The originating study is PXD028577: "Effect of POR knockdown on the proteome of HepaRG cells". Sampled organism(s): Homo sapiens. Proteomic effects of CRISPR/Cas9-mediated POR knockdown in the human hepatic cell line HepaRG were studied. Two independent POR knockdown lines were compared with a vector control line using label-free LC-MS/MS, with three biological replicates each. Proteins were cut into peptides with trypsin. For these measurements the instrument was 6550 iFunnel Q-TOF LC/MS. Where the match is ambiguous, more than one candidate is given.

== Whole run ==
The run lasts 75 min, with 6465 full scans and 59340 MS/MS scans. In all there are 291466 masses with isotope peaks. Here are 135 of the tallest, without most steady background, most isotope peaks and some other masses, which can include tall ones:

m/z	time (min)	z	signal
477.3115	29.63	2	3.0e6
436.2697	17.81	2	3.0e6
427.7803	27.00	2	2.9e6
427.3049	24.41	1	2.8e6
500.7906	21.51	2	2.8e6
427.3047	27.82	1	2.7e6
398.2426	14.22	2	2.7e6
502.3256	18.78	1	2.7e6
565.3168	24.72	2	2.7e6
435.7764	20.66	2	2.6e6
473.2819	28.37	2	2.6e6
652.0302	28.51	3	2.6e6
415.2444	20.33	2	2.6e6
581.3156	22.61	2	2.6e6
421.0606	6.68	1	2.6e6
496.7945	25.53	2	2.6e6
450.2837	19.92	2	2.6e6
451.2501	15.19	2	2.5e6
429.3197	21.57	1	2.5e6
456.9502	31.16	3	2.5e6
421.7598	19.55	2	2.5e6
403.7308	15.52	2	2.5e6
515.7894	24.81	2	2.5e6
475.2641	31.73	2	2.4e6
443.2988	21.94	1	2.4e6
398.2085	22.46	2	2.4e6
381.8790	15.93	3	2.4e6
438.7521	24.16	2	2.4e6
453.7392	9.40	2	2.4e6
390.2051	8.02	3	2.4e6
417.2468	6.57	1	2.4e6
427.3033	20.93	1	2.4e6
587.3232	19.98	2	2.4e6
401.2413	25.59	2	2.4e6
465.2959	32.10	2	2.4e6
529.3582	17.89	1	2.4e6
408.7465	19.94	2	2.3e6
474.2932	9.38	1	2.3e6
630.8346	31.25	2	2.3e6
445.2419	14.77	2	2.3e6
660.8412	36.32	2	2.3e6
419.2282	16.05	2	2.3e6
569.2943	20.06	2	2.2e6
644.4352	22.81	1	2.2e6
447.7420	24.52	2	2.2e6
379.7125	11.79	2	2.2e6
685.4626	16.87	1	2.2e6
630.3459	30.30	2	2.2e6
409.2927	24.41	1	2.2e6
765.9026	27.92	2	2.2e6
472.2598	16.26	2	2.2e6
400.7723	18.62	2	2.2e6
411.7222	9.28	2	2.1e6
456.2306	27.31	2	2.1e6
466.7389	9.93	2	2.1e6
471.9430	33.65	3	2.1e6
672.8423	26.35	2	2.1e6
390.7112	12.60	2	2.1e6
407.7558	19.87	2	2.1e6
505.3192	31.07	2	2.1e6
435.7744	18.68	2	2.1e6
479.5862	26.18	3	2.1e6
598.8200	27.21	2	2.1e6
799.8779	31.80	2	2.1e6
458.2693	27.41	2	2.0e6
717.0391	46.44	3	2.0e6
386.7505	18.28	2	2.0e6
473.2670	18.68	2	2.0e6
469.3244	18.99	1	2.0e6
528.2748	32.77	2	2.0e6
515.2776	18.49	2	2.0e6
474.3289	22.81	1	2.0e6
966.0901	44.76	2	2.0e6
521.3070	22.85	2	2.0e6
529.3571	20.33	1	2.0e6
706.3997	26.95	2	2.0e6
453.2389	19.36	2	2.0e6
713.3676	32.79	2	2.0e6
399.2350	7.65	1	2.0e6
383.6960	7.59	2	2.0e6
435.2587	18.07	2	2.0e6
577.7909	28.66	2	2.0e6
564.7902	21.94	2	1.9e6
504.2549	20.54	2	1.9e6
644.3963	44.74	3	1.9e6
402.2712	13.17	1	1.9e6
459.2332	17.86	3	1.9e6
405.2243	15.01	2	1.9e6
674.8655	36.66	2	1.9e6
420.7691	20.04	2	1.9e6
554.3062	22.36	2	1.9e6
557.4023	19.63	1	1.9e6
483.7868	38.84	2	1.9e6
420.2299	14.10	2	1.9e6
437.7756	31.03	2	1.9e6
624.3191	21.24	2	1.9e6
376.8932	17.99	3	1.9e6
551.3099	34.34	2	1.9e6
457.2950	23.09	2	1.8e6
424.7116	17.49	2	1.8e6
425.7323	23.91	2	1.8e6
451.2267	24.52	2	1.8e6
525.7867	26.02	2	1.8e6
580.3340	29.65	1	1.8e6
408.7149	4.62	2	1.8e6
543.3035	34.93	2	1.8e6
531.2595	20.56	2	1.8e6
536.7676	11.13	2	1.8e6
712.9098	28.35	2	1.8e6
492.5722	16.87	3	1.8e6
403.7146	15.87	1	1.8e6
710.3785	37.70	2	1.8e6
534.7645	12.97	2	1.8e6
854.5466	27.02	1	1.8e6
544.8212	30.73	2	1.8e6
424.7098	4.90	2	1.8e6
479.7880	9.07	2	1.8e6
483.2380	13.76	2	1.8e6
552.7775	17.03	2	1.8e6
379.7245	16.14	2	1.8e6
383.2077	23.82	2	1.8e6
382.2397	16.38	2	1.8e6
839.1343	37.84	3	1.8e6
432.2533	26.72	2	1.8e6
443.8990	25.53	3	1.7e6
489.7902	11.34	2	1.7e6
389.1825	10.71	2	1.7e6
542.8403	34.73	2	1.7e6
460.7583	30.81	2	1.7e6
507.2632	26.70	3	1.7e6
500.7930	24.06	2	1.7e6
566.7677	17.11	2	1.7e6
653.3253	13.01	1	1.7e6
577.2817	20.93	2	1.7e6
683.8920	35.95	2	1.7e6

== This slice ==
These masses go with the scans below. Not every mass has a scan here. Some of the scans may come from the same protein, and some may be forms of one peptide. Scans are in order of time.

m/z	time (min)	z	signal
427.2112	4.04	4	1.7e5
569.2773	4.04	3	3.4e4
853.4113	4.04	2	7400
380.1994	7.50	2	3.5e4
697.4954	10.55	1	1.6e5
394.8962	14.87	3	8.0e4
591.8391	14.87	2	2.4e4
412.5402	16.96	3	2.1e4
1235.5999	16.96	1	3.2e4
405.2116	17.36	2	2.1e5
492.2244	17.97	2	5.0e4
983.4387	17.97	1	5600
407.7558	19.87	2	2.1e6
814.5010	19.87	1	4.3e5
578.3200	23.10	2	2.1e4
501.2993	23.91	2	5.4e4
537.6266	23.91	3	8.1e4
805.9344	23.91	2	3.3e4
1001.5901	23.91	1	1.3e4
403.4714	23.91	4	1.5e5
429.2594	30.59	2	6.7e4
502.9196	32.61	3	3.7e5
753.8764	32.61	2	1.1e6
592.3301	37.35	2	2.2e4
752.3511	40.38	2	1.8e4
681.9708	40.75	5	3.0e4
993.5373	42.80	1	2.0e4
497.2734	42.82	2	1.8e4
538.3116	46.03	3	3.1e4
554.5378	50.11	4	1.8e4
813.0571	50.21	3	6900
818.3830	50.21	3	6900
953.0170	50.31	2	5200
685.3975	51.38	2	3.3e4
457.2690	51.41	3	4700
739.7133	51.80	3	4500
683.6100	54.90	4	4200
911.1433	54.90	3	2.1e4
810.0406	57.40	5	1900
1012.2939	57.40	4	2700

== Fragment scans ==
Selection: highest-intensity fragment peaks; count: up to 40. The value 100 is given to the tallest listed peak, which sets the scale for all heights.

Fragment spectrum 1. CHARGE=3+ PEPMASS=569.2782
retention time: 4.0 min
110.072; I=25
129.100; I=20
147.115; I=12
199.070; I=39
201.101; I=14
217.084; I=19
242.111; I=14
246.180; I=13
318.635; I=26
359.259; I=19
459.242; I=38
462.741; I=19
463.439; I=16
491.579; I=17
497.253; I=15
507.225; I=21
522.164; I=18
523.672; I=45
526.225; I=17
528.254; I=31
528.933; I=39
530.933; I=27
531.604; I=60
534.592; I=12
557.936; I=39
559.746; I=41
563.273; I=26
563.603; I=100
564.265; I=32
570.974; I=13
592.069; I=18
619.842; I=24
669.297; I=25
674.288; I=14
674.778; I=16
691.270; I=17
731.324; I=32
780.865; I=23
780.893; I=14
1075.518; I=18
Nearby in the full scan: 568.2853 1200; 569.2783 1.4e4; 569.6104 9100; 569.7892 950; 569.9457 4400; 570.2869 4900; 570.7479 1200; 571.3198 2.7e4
Fragment annotation: 147.115 y(1) +K, 246.180 y(2) +V, 497.253 y(13)³⁺, 217.084 b(2) +DT, 674.288 b(12)²⁺, 199.070 b(2)-H2O, 563.273 p-H2O³⁺, 563.603 p-NH3³⁺, 110.072 H immonium
Assignment: DTDHGPQNHHAHLVK, high
Protein: Cytosolic 10-formyltetrahydrofolate dehydrogenase (ALDH1L1, O75891)

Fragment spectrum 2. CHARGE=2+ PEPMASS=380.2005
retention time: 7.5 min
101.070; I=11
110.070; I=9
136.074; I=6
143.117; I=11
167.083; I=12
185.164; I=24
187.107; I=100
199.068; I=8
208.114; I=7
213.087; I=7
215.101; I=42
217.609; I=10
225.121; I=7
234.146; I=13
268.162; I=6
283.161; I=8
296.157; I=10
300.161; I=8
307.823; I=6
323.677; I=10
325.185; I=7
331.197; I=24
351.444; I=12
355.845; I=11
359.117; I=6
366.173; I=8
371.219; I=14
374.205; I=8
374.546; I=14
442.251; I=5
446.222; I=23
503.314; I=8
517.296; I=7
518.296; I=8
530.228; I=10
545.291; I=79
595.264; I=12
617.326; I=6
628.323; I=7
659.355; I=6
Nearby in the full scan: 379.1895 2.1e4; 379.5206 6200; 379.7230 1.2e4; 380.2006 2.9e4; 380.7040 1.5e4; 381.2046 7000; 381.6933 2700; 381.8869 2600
Fragment annotation: 234.146 y(2) +SK, 331.197 y(3) +P, 446.222 y(4) +D, 545.291 y(5) +V, 215.101 b(2) +DV, 296.157 b(3)-H2O, 595.264 b(6)-H2O, 187.107 a(2), 213.087 int(DP)
Assignment: DVVDPSK, high
Protein: Filamin-B (FLNB, O75369)

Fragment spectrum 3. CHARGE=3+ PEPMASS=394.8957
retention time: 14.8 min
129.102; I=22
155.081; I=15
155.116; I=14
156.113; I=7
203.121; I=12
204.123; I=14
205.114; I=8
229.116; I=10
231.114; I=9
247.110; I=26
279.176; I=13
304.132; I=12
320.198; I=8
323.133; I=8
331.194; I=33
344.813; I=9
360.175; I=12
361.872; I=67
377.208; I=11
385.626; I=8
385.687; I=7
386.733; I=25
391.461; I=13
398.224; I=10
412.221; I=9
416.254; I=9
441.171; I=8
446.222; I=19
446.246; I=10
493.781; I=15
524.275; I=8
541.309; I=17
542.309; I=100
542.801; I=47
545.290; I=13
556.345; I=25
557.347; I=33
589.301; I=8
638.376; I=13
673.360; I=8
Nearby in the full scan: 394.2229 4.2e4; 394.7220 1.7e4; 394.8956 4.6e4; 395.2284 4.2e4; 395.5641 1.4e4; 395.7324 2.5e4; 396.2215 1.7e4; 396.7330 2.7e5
Compared with scan 2, the neutral mass is about 423.28 Da heavier. Recurring here: scan 2's y(3), y(4) and y(5). Moved by the same mass: that scan's b(2) to 638.376 (b(6) here).
Fragment annotation: 331.194 y(3) +PSK, 446.222 y(4) +D, 545.290 y(5) +V, 493.781 y(9)²⁺, 542.309 y(10)²⁺ +P, 361.872 y(10)³⁺, 638.376 b(6), 129.102 y(1)-H2O
Assignment: VPVKDVVDPSK, very high
Protein: Filamin-B (FLNB, O75369)

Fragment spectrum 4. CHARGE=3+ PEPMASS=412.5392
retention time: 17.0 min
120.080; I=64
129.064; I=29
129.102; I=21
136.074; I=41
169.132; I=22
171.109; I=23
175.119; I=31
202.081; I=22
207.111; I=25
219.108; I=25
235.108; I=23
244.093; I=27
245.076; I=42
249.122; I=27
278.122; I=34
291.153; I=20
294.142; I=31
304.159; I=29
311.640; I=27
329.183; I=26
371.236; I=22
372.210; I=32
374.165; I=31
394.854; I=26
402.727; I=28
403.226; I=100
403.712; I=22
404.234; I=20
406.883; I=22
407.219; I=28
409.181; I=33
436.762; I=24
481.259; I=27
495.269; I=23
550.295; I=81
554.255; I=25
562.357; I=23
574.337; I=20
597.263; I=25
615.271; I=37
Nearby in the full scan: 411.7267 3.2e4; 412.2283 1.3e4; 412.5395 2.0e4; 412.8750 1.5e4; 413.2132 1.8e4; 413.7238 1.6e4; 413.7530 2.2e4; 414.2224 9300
Fragment annotation: 175.119 y(1) +R, 304.159 y(2) +E, 403.226 y(3) +V, 550.295 y(4) +F, 244.093 b(2) +DQ, 615.271 b(6), 597.263 b(6)-H2O, 120.080 F immonium
Assignment: DQVANSAFVER, very high
Protein: Heat shock protein HSP 90-alpha (HSP90AA1, P07900)

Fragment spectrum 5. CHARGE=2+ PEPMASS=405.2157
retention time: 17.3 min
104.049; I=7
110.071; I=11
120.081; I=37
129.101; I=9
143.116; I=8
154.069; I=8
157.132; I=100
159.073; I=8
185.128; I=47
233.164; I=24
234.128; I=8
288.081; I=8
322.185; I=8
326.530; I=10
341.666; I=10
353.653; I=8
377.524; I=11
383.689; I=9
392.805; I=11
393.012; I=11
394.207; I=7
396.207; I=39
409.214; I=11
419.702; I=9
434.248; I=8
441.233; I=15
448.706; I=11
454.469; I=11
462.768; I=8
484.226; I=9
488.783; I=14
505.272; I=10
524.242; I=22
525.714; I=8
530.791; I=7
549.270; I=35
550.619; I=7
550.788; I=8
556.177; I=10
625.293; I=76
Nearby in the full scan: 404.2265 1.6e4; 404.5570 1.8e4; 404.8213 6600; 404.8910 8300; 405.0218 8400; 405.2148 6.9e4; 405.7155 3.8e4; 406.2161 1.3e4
Fragment annotation: 322.185 y(2) +FR, 409.214 y(3) +S, 524.242 y(4) +D, 625.293 y(5) +T, 185.128 b(2) +AL, 157.132 a(2), 396.207 p-H2O²⁺, 120.081 F immonium
Assignment: ALTDSFR, high
Protein: Sorcin (SRI, P30626)

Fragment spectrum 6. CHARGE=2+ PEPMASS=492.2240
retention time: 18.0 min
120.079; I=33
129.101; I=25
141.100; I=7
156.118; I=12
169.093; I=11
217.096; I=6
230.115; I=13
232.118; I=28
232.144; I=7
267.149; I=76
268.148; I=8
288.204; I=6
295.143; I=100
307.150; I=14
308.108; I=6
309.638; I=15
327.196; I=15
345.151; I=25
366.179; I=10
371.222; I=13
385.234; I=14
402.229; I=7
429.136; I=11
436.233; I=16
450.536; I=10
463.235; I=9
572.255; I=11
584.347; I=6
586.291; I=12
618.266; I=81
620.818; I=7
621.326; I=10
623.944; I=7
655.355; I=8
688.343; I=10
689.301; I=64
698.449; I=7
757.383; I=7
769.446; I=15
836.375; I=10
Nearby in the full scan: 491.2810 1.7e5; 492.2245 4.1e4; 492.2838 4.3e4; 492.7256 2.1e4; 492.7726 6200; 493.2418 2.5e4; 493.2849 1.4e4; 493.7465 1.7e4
Fragment annotation: 232.144 y(2) +GR, 618.266 y(5) +PEC[+57.0215], 309.638 y(5)²⁺, 689.301 y(6) +A, 345.151 y(6)²⁺, 836.375 y(7) +F, 295.143 b(2) +FF, 366.179 b(3) +A, 463.235 b(4) +P, 267.149 a(2), 120.079 F immonium
Assignment: FFAPEC[+57.0215]GR, very high
Protein: PDZ and LIM domain protein 5 (PDLIM5, Q96HC4)

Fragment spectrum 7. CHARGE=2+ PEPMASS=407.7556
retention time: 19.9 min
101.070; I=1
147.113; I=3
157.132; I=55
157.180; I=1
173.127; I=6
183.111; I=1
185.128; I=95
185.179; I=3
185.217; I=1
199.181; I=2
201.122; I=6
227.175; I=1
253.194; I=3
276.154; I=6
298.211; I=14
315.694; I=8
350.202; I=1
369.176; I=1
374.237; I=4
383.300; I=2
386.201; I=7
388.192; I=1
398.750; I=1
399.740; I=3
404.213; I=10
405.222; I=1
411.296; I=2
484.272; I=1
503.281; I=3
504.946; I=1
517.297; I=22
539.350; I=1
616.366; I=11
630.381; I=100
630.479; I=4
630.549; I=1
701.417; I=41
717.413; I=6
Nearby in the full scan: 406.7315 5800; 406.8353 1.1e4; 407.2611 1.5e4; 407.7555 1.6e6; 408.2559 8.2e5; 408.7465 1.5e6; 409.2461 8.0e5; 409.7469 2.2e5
Fragment annotation: 147.113 y(1) +K, 276.154 y(2) +E, 404.213 y(3) +Q, 517.297 y(4) +I, 630.381 y(5) +L, 315.694 y(5)²⁺, 701.417 y(6) +A, 185.128 b(2) +LA, 298.211 b(3) +L, 411.296 b(4) +I, 539.350 b(5) +Q, 386.201 y(3)-H2O, 157.132 a(2), 383.300 a(4), 398.750 p-H2O²⁺, 199.181 int(LI-CO), 227.175 int(LI), 484.272 int(LIQE), 101.070 Q immonium
Assignment: LALIQEK, very high
Protein: Glutathione S-transferase A2 (GSTA2, P09210)

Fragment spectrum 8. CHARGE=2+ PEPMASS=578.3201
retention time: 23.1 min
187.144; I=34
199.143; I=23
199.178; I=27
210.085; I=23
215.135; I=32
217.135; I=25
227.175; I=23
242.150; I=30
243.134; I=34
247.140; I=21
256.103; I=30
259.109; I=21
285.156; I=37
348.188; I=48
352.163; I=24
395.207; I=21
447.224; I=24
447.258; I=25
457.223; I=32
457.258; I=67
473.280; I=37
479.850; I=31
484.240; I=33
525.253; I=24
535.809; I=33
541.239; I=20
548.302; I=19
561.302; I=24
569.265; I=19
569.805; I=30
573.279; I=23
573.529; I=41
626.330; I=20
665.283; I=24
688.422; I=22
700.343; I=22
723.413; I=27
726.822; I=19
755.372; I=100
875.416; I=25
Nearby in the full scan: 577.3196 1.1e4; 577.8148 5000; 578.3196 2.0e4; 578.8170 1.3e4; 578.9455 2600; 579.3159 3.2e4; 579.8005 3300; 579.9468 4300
Fragment annotation: 700.343 y(5), 227.175 b(2) +IL, 199.178 a(2), 569.805 p-NH3²⁺
Assignment: ILAASWPQNR, low
Protein: DNA repair protein complementing XP-C cells (XPC, Q01831), if the peptide is right

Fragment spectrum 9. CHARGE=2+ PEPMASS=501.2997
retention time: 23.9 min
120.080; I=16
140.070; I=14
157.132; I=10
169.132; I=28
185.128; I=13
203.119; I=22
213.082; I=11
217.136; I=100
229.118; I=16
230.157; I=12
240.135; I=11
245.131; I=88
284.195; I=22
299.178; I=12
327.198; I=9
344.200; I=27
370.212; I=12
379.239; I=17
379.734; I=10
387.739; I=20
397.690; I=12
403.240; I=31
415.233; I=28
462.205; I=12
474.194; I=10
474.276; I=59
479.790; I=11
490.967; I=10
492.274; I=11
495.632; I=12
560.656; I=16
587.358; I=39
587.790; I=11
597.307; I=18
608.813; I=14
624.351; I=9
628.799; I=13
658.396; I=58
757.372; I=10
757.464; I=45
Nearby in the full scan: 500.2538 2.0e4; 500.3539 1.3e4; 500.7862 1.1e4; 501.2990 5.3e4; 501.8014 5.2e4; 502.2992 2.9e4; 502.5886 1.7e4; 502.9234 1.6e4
Fragment annotation: 403.240 y(3) +K[+43.0058]GR, 474.276 y(4) +A, 587.358 y(5) +L, 658.396 y(6) +A, 757.464 y(7) +V, 379.239 y(7)²⁺, 245.131 b(2) +LM, 344.200 b(3) +V, 415.233 b(4) +A, 217.136 a(2), 157.132 int(AL-CO), 185.128 int(AL), 284.195 int(VAL)
Assignment: LMVALAK[+43.0058]GR, high
Protein: Annexin A2 (ANXA2, P07355) (or a close relative)

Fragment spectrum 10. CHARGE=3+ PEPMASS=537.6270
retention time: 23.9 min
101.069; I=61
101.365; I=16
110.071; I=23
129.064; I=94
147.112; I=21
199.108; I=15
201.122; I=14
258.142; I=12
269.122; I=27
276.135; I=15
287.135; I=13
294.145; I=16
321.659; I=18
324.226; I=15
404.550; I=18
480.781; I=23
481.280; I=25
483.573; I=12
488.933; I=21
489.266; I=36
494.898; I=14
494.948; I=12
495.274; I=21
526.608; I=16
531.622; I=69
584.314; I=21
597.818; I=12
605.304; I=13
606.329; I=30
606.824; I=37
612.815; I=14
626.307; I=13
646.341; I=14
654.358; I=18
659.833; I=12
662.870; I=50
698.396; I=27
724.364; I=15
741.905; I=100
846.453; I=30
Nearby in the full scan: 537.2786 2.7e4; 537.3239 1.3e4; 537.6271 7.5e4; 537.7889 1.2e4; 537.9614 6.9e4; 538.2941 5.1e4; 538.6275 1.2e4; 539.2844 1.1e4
Fragment annotation: 147.112 y(1) +K, 584.314 y(5), 606.329 y(10)²⁺, 662.870 y(11)²⁺ +I, 698.396 y(12)²⁺ +A, 741.905 y(13)²⁺ +S, 129.064 b(2) +GA, 287.135 b(4) +SA, 597.818 y(10)-NH3²⁺, 654.358 y(11)-NH3²⁺, 269.122 b(4)-H2O, 659.833 b(13)-H2O²⁺, 724.364 b(14)-NH3²⁺, 101.069 a(2), 531.622 p-H2O³⁺, 110.071 H immonium
Assignment: GASAINWTLIHGDKK, high
Protein: Cytosolic 10-formyltetrahydrofolate dehydrogenase (ALDH1L1, O75891)

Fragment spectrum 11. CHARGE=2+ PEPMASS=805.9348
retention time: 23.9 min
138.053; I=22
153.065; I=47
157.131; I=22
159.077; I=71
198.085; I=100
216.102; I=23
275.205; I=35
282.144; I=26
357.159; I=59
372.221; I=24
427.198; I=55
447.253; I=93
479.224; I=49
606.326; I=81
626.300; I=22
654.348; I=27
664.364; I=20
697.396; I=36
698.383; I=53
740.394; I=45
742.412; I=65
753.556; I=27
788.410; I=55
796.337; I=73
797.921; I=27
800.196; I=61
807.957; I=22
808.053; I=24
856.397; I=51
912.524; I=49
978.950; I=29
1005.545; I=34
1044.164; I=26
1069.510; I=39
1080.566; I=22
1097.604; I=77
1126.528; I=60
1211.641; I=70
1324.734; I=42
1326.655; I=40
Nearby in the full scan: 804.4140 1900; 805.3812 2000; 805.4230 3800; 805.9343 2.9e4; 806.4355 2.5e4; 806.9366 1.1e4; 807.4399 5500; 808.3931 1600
Fragment annotation: 275.205 y(2) +KK, 447.253 y(4) +GD, 697.396 y(6) +IH, 1097.604 y(9) +WTL, 1211.641 y(10) +N, 606.326 y(10)²⁺, 1324.734 y(11) +I, 698.383 y(12)²⁺ +A, 372.221 y(3)-H2O, 1080.566 y(9)-NH3, 654.348 y(11)-NH3²⁺, 198.085 b(3)-H2O
Assignment: GASAINWTLIHGDKK, very high
Protein: Cytosolic 10-formyltetrahydrofolate dehydrogenase (ALDH1L1, O75891)

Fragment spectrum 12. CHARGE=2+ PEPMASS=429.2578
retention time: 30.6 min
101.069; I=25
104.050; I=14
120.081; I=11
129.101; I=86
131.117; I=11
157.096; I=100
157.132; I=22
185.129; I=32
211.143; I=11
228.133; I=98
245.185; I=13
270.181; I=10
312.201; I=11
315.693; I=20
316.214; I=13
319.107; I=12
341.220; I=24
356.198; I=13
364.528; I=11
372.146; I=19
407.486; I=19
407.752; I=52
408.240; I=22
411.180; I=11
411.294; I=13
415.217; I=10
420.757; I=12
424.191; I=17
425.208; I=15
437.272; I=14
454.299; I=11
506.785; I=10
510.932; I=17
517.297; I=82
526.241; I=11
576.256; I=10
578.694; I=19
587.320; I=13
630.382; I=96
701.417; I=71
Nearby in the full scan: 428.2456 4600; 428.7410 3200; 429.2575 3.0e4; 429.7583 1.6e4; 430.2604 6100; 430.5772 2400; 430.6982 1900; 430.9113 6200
Against scan 7, this peptide measures about 43.00 Da heavier. The peaks in common include that scan's y(4), y(5), y(5)²⁺ and y(6). Shifted by that mass: that scan's b(2) to 228.133, b(3) to 341.220, b(4) to 454.299.
Fragment annotation: 517.297 y(4), 630.382 y(5) +L, 315.693 y(5)²⁺, 701.417 y(6) +A, 157.096 b(1) +[+43.0058]-L, 228.133 b(2) +A, 341.220 b(3) +L, 454.299 b(4) +I, 129.101 a(1), 157.132 int(AL-CO), 185.129 int(AL), 101.069 Q immonium
Assignment: [+43.0058]-LALIQEK, moderate
Protein: Glutathione S-transferase A2 (GSTA2, P09210), if the peptide is right

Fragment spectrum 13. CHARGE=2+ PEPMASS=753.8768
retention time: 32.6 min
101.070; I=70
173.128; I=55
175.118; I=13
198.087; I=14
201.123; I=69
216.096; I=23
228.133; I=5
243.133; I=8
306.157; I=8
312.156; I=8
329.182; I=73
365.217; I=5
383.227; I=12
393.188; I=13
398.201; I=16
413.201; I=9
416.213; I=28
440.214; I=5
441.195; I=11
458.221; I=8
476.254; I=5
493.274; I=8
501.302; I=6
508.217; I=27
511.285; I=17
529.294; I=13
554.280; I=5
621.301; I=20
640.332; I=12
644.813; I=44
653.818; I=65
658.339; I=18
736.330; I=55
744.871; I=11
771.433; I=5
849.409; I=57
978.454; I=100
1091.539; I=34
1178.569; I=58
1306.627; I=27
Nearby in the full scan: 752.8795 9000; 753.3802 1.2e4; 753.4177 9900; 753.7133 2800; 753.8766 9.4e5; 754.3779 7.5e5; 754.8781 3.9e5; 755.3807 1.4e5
Fragment annotation: 175.118 y(1) +R, 306.157 y(2) +M, 393.188 y(3) +S, 508.217 y(4) +D, 621.301 y(5) +L, 736.330 y(6) +D, 849.409 y(7) +I, 978.454 y(8) +E, 1091.539 y(9) +L, 1178.569 y(10) +S, 1306.627 y(11) +Q, 653.818 y(11)²⁺, 201.123 b(2) +TV, 329.182 b(3) +Q, 416.213 b(4) +S, 529.294 b(5) +L, 658.339 b(6) +E, 644.813 y(11)-H2O²⁺, 312.156 b(3)-NH3, 398.201 b(4)-H2O, 511.285 b(5)-H2O, 640.332 b(6)-H2O, 173.128 a(2), 501.302 a(5), 744.871 p-H2O²⁺, 198.087 int(QS-H2O), 216.096 int(QS), 228.133 int(VQ), 243.133 int(LE), 458.221 int(QSLE), 101.070 Q immonium
Assignment: TVQSLEIDLDSMR, very high
Protein: Keratin, type I cytoskeletal 18 (KRT18, P05783) (or a close relative)

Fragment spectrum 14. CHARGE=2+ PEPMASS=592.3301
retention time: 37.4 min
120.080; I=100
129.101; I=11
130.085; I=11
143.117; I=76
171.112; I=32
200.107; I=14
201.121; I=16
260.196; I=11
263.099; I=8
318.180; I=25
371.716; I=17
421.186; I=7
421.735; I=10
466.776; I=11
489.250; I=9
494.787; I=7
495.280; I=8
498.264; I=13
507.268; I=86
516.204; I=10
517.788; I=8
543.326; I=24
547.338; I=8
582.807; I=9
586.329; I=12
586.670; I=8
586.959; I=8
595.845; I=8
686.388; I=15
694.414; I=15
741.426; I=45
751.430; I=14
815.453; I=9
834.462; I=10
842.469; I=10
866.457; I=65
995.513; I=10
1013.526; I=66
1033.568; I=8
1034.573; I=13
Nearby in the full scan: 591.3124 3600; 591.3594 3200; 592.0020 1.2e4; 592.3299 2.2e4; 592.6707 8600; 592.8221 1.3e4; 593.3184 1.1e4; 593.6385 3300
Fragment annotation: no assignments
Assignment: no reliable match

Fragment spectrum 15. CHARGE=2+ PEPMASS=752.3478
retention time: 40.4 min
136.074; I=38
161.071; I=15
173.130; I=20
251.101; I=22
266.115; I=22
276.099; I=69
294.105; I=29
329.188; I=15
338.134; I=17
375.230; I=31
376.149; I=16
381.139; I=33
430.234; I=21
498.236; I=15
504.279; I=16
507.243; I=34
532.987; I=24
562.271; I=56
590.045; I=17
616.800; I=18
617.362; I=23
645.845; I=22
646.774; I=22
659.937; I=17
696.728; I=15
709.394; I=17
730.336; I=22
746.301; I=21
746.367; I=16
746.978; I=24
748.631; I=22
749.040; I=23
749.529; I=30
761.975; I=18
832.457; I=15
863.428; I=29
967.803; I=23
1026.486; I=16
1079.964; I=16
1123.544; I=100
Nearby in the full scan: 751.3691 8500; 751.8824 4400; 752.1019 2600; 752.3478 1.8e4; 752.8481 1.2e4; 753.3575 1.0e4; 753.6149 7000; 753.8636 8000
Fragment annotation: 375.230 y(3) +SIR, 504.279 y(4) +E, 617.362 y(5) +L, 863.428 y(7) +DM, 1026.486 y(8) +Y, 1123.544 y(9) +P, 562.271 y(9)²⁺, 294.105 b(2) +[+43.0058]-SY, 381.139 b(3) +S, 276.099 b(2)-H2O, 266.115 a(2), 251.101 int(YS), 376.149 int(PYD), 136.074 Y immonium
Assignment: [+43.0058]-SYSPYDMLESIR, high
Protein: Annexin A2 (ANXA2, P07355) (or a close relative)

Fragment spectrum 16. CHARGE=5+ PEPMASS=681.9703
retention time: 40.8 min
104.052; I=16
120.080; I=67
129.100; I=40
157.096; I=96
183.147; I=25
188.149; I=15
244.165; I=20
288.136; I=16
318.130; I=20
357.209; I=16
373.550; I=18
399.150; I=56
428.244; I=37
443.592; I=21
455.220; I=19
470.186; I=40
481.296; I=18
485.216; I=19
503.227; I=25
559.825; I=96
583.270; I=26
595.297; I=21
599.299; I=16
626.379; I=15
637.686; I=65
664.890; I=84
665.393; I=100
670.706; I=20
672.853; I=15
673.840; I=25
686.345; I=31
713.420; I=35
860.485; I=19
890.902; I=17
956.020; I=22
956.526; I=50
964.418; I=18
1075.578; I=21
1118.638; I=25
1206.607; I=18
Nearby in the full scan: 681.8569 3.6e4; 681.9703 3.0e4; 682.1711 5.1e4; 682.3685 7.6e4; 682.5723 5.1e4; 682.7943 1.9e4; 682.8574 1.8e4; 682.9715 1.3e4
Fragment annotation: 1118.638 y(11), 559.825 y(11)²⁺, 373.550 y(11)³⁺, 664.890 y(13)²⁺ +PI, 443.592 y(13)³⁺, 481.296 y(14)³⁺ +L, 956.020 y(19)²⁺, 637.686 y(19)³⁺, 670.706 y(20)³⁺ +V, 129.100 y(1)-H2O, 357.209 int(SGLV), 399.150 int(PEGD), 470.186 int(PEGDA), 583.270 int(PEGDAL), 120.080 F immonium, 665.393 y(13)²⁺ M+1
Assignment: LTFFNSTLNTSGLVPEGDALPIPGAHRPGVVTK, low
Protein: Cytosolic 10-formyltetrahydrofolate dehydrogenase (ALDH1L1, O75891), if the peptide is right

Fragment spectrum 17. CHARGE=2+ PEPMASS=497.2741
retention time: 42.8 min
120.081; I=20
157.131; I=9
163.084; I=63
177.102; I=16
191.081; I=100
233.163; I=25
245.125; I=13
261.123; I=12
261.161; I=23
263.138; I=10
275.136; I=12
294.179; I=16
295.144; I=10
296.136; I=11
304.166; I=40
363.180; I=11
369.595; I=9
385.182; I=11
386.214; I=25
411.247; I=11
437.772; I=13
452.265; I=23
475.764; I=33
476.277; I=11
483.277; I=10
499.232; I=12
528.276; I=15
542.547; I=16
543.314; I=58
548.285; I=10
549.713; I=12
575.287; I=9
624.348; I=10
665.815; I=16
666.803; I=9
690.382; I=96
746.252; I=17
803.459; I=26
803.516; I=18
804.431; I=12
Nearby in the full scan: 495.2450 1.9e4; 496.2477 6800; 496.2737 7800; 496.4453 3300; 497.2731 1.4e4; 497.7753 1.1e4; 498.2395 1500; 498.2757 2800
Fragment annotation: 543.314 y(5), 690.382 y(6) +F, 803.459 y(7) +L, 191.081 b(1) +[+43.0058]-F, 304.166 b(2) +L, 548.285 b(4) +FP, 163.084 a(1), 233.163 int(LF-CO), 261.161 int(LF), 120.081 F immonium
Assignment: [+43.0058]-FLFPEGIK, high
Protein: Cytosolic 10-formyltetrahydrofolate dehydrogenase (ALDH1L1, O75891) (or a close relative)

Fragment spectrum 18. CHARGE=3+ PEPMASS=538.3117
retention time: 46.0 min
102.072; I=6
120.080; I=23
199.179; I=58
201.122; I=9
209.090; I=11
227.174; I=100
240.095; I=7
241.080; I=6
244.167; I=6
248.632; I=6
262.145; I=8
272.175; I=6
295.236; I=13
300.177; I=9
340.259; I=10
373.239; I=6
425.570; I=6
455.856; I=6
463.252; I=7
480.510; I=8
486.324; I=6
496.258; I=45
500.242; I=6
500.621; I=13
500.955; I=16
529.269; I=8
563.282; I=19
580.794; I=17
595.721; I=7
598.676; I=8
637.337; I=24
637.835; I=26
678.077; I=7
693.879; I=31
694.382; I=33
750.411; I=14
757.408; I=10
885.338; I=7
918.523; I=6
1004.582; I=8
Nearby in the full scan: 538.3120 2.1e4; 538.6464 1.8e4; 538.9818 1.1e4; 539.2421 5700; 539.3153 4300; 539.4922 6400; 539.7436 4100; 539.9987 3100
Fragment annotation: 496.258 y(4), 248.632 y(4)²⁺, 580.794 y(9)²⁺, 637.337 y(10)²⁺ +L, 693.879 y(11)²⁺ +L, 750.411 y(12)²⁺ +L, 227.174 b(2) +IL, 340.259 b(3) +L, 1004.582 b(8), 199.179 a(2), 120.080 F immonium, 637.835 y(10)²⁺ M+1, 694.382 y(11)²⁺ M+1
Assignment: ILLLEQFFLPHSR, very high
Protein: Peroxisomal sarcosine oxidase (PIPOX, Q9P0Z9)

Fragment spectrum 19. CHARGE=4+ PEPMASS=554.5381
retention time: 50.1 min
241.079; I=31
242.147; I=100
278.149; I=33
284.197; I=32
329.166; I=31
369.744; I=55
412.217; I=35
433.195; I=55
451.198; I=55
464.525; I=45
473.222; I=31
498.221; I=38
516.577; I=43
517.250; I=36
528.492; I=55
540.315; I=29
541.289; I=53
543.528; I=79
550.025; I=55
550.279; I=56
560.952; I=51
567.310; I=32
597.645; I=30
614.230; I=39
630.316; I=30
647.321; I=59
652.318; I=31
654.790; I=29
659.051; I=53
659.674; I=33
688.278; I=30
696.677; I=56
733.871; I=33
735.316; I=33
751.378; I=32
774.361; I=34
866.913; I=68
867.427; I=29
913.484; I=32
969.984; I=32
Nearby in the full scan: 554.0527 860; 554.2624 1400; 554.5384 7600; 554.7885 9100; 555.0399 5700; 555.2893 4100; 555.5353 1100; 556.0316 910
Fragment annotation: no assignments
Assignment: unknown

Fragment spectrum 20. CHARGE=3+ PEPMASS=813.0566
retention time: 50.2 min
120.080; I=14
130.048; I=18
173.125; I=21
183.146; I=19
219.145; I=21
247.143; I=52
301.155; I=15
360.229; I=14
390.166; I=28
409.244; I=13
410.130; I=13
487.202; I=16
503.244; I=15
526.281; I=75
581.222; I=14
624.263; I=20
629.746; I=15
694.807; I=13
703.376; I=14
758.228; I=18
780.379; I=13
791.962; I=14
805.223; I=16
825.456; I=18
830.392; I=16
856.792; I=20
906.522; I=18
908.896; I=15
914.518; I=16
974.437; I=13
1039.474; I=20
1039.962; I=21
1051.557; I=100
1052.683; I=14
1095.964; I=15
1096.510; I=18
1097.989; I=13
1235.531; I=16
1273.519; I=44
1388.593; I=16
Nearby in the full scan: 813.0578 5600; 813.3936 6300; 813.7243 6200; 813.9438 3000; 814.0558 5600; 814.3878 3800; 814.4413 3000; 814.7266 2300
Fragment annotation: 825.456 y(6), 1051.557 y(8) +PE, 526.281 y(8)²⁺, 1039.474 y(16)²⁺, 247.143 b(2) +VF, 360.229 b(3) +I, 1273.519 b(10), 219.145 a(2), 390.166 int(PEY), 120.080 F immonium
Assignment: VFIMDNC[+57.0215]EELIPEYLNFIR with a sodium ion in place of a proton (+21.982 Da) (unlocalised), low
Protein: Heat shock protein HSP 90-alpha (HSP90AA1, P07900), if the peptide is right

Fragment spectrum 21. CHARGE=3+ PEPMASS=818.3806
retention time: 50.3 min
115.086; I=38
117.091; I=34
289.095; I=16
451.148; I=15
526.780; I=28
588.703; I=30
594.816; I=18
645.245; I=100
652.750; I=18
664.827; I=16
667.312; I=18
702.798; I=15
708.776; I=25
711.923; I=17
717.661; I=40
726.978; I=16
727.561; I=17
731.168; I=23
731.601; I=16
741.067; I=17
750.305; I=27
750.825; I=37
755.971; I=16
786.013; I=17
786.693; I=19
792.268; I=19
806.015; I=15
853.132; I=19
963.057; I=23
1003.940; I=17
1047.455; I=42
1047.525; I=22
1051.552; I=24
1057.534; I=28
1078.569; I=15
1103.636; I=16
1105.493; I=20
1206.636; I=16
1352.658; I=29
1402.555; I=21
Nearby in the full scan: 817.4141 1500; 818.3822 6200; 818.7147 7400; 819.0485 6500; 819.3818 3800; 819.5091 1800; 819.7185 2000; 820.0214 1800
Fragment annotation: no assignments
Assignment: unassigned

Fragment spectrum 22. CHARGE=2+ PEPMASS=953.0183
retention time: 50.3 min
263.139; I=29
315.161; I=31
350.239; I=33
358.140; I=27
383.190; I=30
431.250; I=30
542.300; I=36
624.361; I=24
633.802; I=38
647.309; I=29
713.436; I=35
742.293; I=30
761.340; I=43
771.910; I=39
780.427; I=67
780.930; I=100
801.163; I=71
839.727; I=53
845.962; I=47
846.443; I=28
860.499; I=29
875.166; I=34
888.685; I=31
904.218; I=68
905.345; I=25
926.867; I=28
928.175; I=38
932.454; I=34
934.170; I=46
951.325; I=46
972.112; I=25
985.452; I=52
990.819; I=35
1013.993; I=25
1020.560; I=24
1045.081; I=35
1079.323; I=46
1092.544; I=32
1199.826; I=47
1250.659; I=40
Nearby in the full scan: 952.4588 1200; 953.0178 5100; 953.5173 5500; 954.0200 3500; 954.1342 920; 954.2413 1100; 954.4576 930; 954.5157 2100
Fragment annotation: 860.499 y(7), 1250.659 y(10) +FNE, 780.427 y(13)²⁺ +PVI, 845.962 y(14)²⁺ +M, 542.300 b(5), 771.910 y(13)-NH3²⁺, 780.930 y(13)²⁺ M+1
Assignment: ITMPVIFNEPLSFLQR, high
Protein: Oxysterol-binding protein-related protein 1 (OSBPL1A, Q9BXW6)

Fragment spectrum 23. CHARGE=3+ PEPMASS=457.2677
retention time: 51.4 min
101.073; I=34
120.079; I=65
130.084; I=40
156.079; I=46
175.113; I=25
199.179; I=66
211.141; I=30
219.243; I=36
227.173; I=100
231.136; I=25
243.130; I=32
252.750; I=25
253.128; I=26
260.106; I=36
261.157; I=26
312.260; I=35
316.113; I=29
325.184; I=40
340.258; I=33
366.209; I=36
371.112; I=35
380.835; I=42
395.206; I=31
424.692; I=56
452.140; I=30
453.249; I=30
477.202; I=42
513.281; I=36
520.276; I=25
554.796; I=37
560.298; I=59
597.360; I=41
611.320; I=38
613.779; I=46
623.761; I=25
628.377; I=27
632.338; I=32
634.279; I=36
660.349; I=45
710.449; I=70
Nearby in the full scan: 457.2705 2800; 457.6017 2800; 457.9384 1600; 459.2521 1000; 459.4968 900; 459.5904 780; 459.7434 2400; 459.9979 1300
Relative to scan 18, this peptide measures about 243.13 Da lighter. Recurring here: scan 18's b(2) and b(3). Moved by the same mass: scan 18's y(4) to 253.128 (y(2) here).
Fragment annotation: 156.079 y(1) +H, 253.128 y(2) +P, 366.209 y(3) +L, 513.281 y(4) +F, 660.349 y(5) +F, 227.173 b(2) +IL, 340.258 b(3) +L, 710.449 b(6) +LEQ, 199.179 a(2), 312.260 a(3), 120.079 F immonium
Assignment: ILLLEQFFLPH, very high
Protein: Peroxisomal sarcosine oxidase (PIPOX, Q9P0Z9)

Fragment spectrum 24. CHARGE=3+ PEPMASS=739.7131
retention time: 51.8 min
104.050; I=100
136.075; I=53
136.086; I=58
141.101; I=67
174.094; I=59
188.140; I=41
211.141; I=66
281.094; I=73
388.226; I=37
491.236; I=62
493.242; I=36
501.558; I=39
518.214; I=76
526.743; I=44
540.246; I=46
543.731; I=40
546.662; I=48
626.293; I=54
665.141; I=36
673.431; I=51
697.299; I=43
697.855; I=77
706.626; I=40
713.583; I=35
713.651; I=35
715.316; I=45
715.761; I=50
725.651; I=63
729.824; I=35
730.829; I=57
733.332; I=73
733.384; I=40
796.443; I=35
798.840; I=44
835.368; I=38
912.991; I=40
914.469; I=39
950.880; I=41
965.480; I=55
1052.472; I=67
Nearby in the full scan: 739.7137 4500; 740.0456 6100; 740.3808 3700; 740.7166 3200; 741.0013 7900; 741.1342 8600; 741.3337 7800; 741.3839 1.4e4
Fragment annotation: no assignments
Assignment: unassigned

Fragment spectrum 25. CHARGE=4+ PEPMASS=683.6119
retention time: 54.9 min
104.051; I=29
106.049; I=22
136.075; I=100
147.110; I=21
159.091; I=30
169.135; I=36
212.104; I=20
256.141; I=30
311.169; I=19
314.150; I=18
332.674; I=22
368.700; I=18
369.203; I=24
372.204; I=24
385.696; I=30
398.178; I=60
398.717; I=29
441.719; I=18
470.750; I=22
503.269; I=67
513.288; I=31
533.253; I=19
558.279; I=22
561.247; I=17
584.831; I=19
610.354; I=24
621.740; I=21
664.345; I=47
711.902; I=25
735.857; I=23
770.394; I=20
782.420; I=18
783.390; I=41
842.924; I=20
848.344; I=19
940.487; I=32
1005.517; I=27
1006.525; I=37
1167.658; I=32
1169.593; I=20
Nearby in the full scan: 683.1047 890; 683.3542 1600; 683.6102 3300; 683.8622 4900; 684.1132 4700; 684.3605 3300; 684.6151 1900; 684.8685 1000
Fragment annotation: 147.110 y(1) +K, 664.345 y(5), 332.674 y(5)²⁺, 1005.517 y(8) +PLM, 503.269 y(8)²⁺, 783.390 y(12)²⁺, 610.354 b(6), 770.394 b(7) +C[+57.0215], 385.696 b(7)²⁺, 940.487 b(9) +GI, 470.750 b(9)²⁺, 782.420 b(14)²⁺, 561.247 int(PWNY), 104.051 M immonium, 136.075 Y immonium, 159.091 W immonium
Assignment: KEPVGVC[+57.0215]GIIIPWNYPLMMLSWK, high
Protein: Cytosolic 10-formyltetrahydrofolate dehydrogenase (ALDH1L1, O75891)

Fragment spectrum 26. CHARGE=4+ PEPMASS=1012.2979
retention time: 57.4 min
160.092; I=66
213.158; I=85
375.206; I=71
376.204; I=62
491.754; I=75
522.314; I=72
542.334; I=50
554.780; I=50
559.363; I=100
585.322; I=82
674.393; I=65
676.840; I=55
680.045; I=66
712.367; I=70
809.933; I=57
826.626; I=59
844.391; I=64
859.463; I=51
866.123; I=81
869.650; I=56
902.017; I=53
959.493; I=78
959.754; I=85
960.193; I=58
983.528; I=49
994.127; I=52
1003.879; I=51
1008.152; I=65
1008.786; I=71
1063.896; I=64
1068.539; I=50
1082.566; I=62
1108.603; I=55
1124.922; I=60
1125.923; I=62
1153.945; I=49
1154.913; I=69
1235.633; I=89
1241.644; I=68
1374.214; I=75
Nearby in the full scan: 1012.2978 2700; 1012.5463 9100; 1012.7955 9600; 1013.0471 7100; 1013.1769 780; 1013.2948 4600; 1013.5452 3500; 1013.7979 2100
Fragment annotation: 522.314 y(4), 1068.539 y(8), 902.017 y(16)²⁺, 1241.644 y(22)²⁺, 1124.922 y(31)³⁺, 1153.945 y(32)³⁺ +S, 213.158 b(2) +IV, 674.393 b(7), 859.463 b(9) +QG, 1235.633 y(10)-NH3
Assignment: IVLGGFSQGGALSLYTALTC[+57.0215]PHPLAGIVALSC[+57.0215]WLPLHR, low
Protein: Acyl-protein thioesterase 2 (LYPLA2, O95372), if the peptide is right

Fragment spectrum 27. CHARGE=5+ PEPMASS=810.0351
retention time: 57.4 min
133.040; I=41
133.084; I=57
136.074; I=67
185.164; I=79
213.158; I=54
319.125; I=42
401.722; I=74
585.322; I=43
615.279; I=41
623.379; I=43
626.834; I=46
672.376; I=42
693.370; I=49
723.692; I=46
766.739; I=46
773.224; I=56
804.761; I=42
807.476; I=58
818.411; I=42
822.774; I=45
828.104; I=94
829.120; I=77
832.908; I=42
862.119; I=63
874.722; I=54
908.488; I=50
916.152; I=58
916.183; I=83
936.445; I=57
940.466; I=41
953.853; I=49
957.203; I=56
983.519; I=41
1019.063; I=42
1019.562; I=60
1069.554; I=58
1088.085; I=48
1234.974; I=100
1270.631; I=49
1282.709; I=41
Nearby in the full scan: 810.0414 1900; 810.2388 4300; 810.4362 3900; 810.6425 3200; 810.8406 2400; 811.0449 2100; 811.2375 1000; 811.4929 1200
Fragment annotation: 626.834 y(10)²⁺, 1019.063 y(18)²⁺, 766.739 y(20)³⁺ +TC[+57.0215], 828.104 y(22)³⁺ +AL, 916.152 y(24)³⁺ +YT, 953.853 y(25)³⁺ +L, 213.158 b(2) +IV, 1282.709 b(14)-H2O, 185.164 a(2), 136.074 Y immonium, 1019.562 y(18)²⁺ M+1
Assignment: IVLGGFSQGGALSLYTALTC[+57.0215]PHPLAGIVALSC[+57.0215]WLPLHR, low
Protein: Acyl-protein thioesterase 2 (LYPLA2, O95372), if the peptide is right

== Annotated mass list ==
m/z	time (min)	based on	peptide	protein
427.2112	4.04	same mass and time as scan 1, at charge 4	DTDHGPQNHHAHLVK	ALDH1L1
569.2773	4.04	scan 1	DTDHGPQNHHAHLVK	ALDH1L1
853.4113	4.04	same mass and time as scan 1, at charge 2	DTDHGPQNHHAHLVK	ALDH1L1
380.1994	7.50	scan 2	DVVDPSK	FLNB
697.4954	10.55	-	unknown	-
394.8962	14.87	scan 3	VPVKDVVDPSK	FLNB
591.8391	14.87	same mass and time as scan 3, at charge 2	VPVKDVVDPSK	FLNB
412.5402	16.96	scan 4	DQVANSAFVER	HSP90AA1
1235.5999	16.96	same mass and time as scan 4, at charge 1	DQVANSAFVER	HSP90AA1
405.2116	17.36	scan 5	ALTDSFR	SRI
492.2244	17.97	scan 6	FFAPEC[+57.0215]GR	PDLIM5
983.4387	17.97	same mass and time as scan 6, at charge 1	FFAPEC[+57.0215]GR	PDLIM5
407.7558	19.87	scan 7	LALIQEK	GSTA2
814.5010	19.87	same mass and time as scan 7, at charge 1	LALIQEK	GSTA2
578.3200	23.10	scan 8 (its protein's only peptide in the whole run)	ILAASWPQNR (uncertain)	XPC, if the peptide is right (rests on one peptide)
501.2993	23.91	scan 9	LMVALAK[+43.0058]GR	ANXA2 (or a close relative)
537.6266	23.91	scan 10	GASAINWTLIHGDKK	ALDH1L1
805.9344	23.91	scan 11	GASAINWTLIHGDKK	ALDH1L1
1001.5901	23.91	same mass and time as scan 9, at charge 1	LMVALAK[+43.0058]GR	ANXA2 (or a close relative)
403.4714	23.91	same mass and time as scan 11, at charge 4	GASAINWTLIHGDKK	ALDH1L1
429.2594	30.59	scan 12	[+43.0058]-LALIQEK (uncertain)	GSTA2, if the peptide is right
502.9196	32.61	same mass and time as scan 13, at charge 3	TVQSLEIDLDSMR	KRT18 (or a close relative)
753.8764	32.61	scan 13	TVQSLEIDLDSMR	KRT18 (or a close relative)
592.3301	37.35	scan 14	unknown	-
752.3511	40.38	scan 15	[+43.0058]-SYSPYDMLESIR	ANXA2 (or a close relative)
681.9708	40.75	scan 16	LTFFNSTLNTSGLVPEGDALPIPGAHRPGVVTK (uncertain)	ALDH1L1, if the peptide is right
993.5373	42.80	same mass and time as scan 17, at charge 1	[+43.0058]-FLFPEGIK	ALDH1L1 (or a close relative)
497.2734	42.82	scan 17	[+43.0058]-FLFPEGIK	ALDH1L1 (or a close relative)
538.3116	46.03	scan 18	ILLLEQFFLPHSR	PIPOX
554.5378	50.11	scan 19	unknown	-
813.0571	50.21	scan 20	VFIMDNC[+57.0215]EELIPEYLNFIR + a sodium ion in place of a proton (+21.982 Da) (site open) (only a guess)	HSP90AA1, if the peptide is right
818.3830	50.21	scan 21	unknown	-
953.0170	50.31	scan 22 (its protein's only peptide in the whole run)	ITMPVIFNEPLSFLQR	OSBPL1A (rests on one peptide)
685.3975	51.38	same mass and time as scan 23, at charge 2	ILLLEQFFLPH	PIPOX
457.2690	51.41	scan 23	ILLLEQFFLPH	PIPOX
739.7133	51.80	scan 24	unknown	-
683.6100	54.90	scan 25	KEPVGVC[+57.0215]GIIIPWNYPLMMLSWK	ALDH1L1
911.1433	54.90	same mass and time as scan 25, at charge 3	KEPVGVC[+57.0215]GIIIPWNYPLMMLSWK	ALDH1L1
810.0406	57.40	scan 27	IVLGGFSQGGALSLYTALTC[+57.0215]PHPLAGIVALSC[+57.0215]WLPLHR (uncertain)	LYPLA2, if the peptide is right
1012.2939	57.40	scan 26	IVLGGFSQGGALSLYTALTC[+57.0215]PHPLAGIVALSC[+57.0215]WLPLHR (uncertain)	LYPLA2, if the peptide is right

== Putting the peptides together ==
- Scans 1, 10, 11, 17 and 25: 4 peptides of Cytosolic 10-formyltetrahydrofolate dehydrogenase (ALDH1L1, O75891). These scans cover residues 115-129, 167-174, 561-583 and 743-757 of its 902 residues. 1 of the peptides could also come from a close relative. Scan 16 may belong here too.
- Scans 2 and 3: 2 peptides of Filamin-B (FLNB, O75369). These scans cover residues 1413-1423 of its 2602 residues.
- Scans 9 and 15: 2 peptides of Annexin A2 (ANXA2, P07355). These scans cover residues 170-178 and 234-245 of its 339 residues. Each could also come from a close relative.
- Scans 18 and 23: 2 peptides of Peroxisomal sarcosine oxidase (PIPOX, Q9P0Z9). These scans cover residues 33-45 of its 390 residues.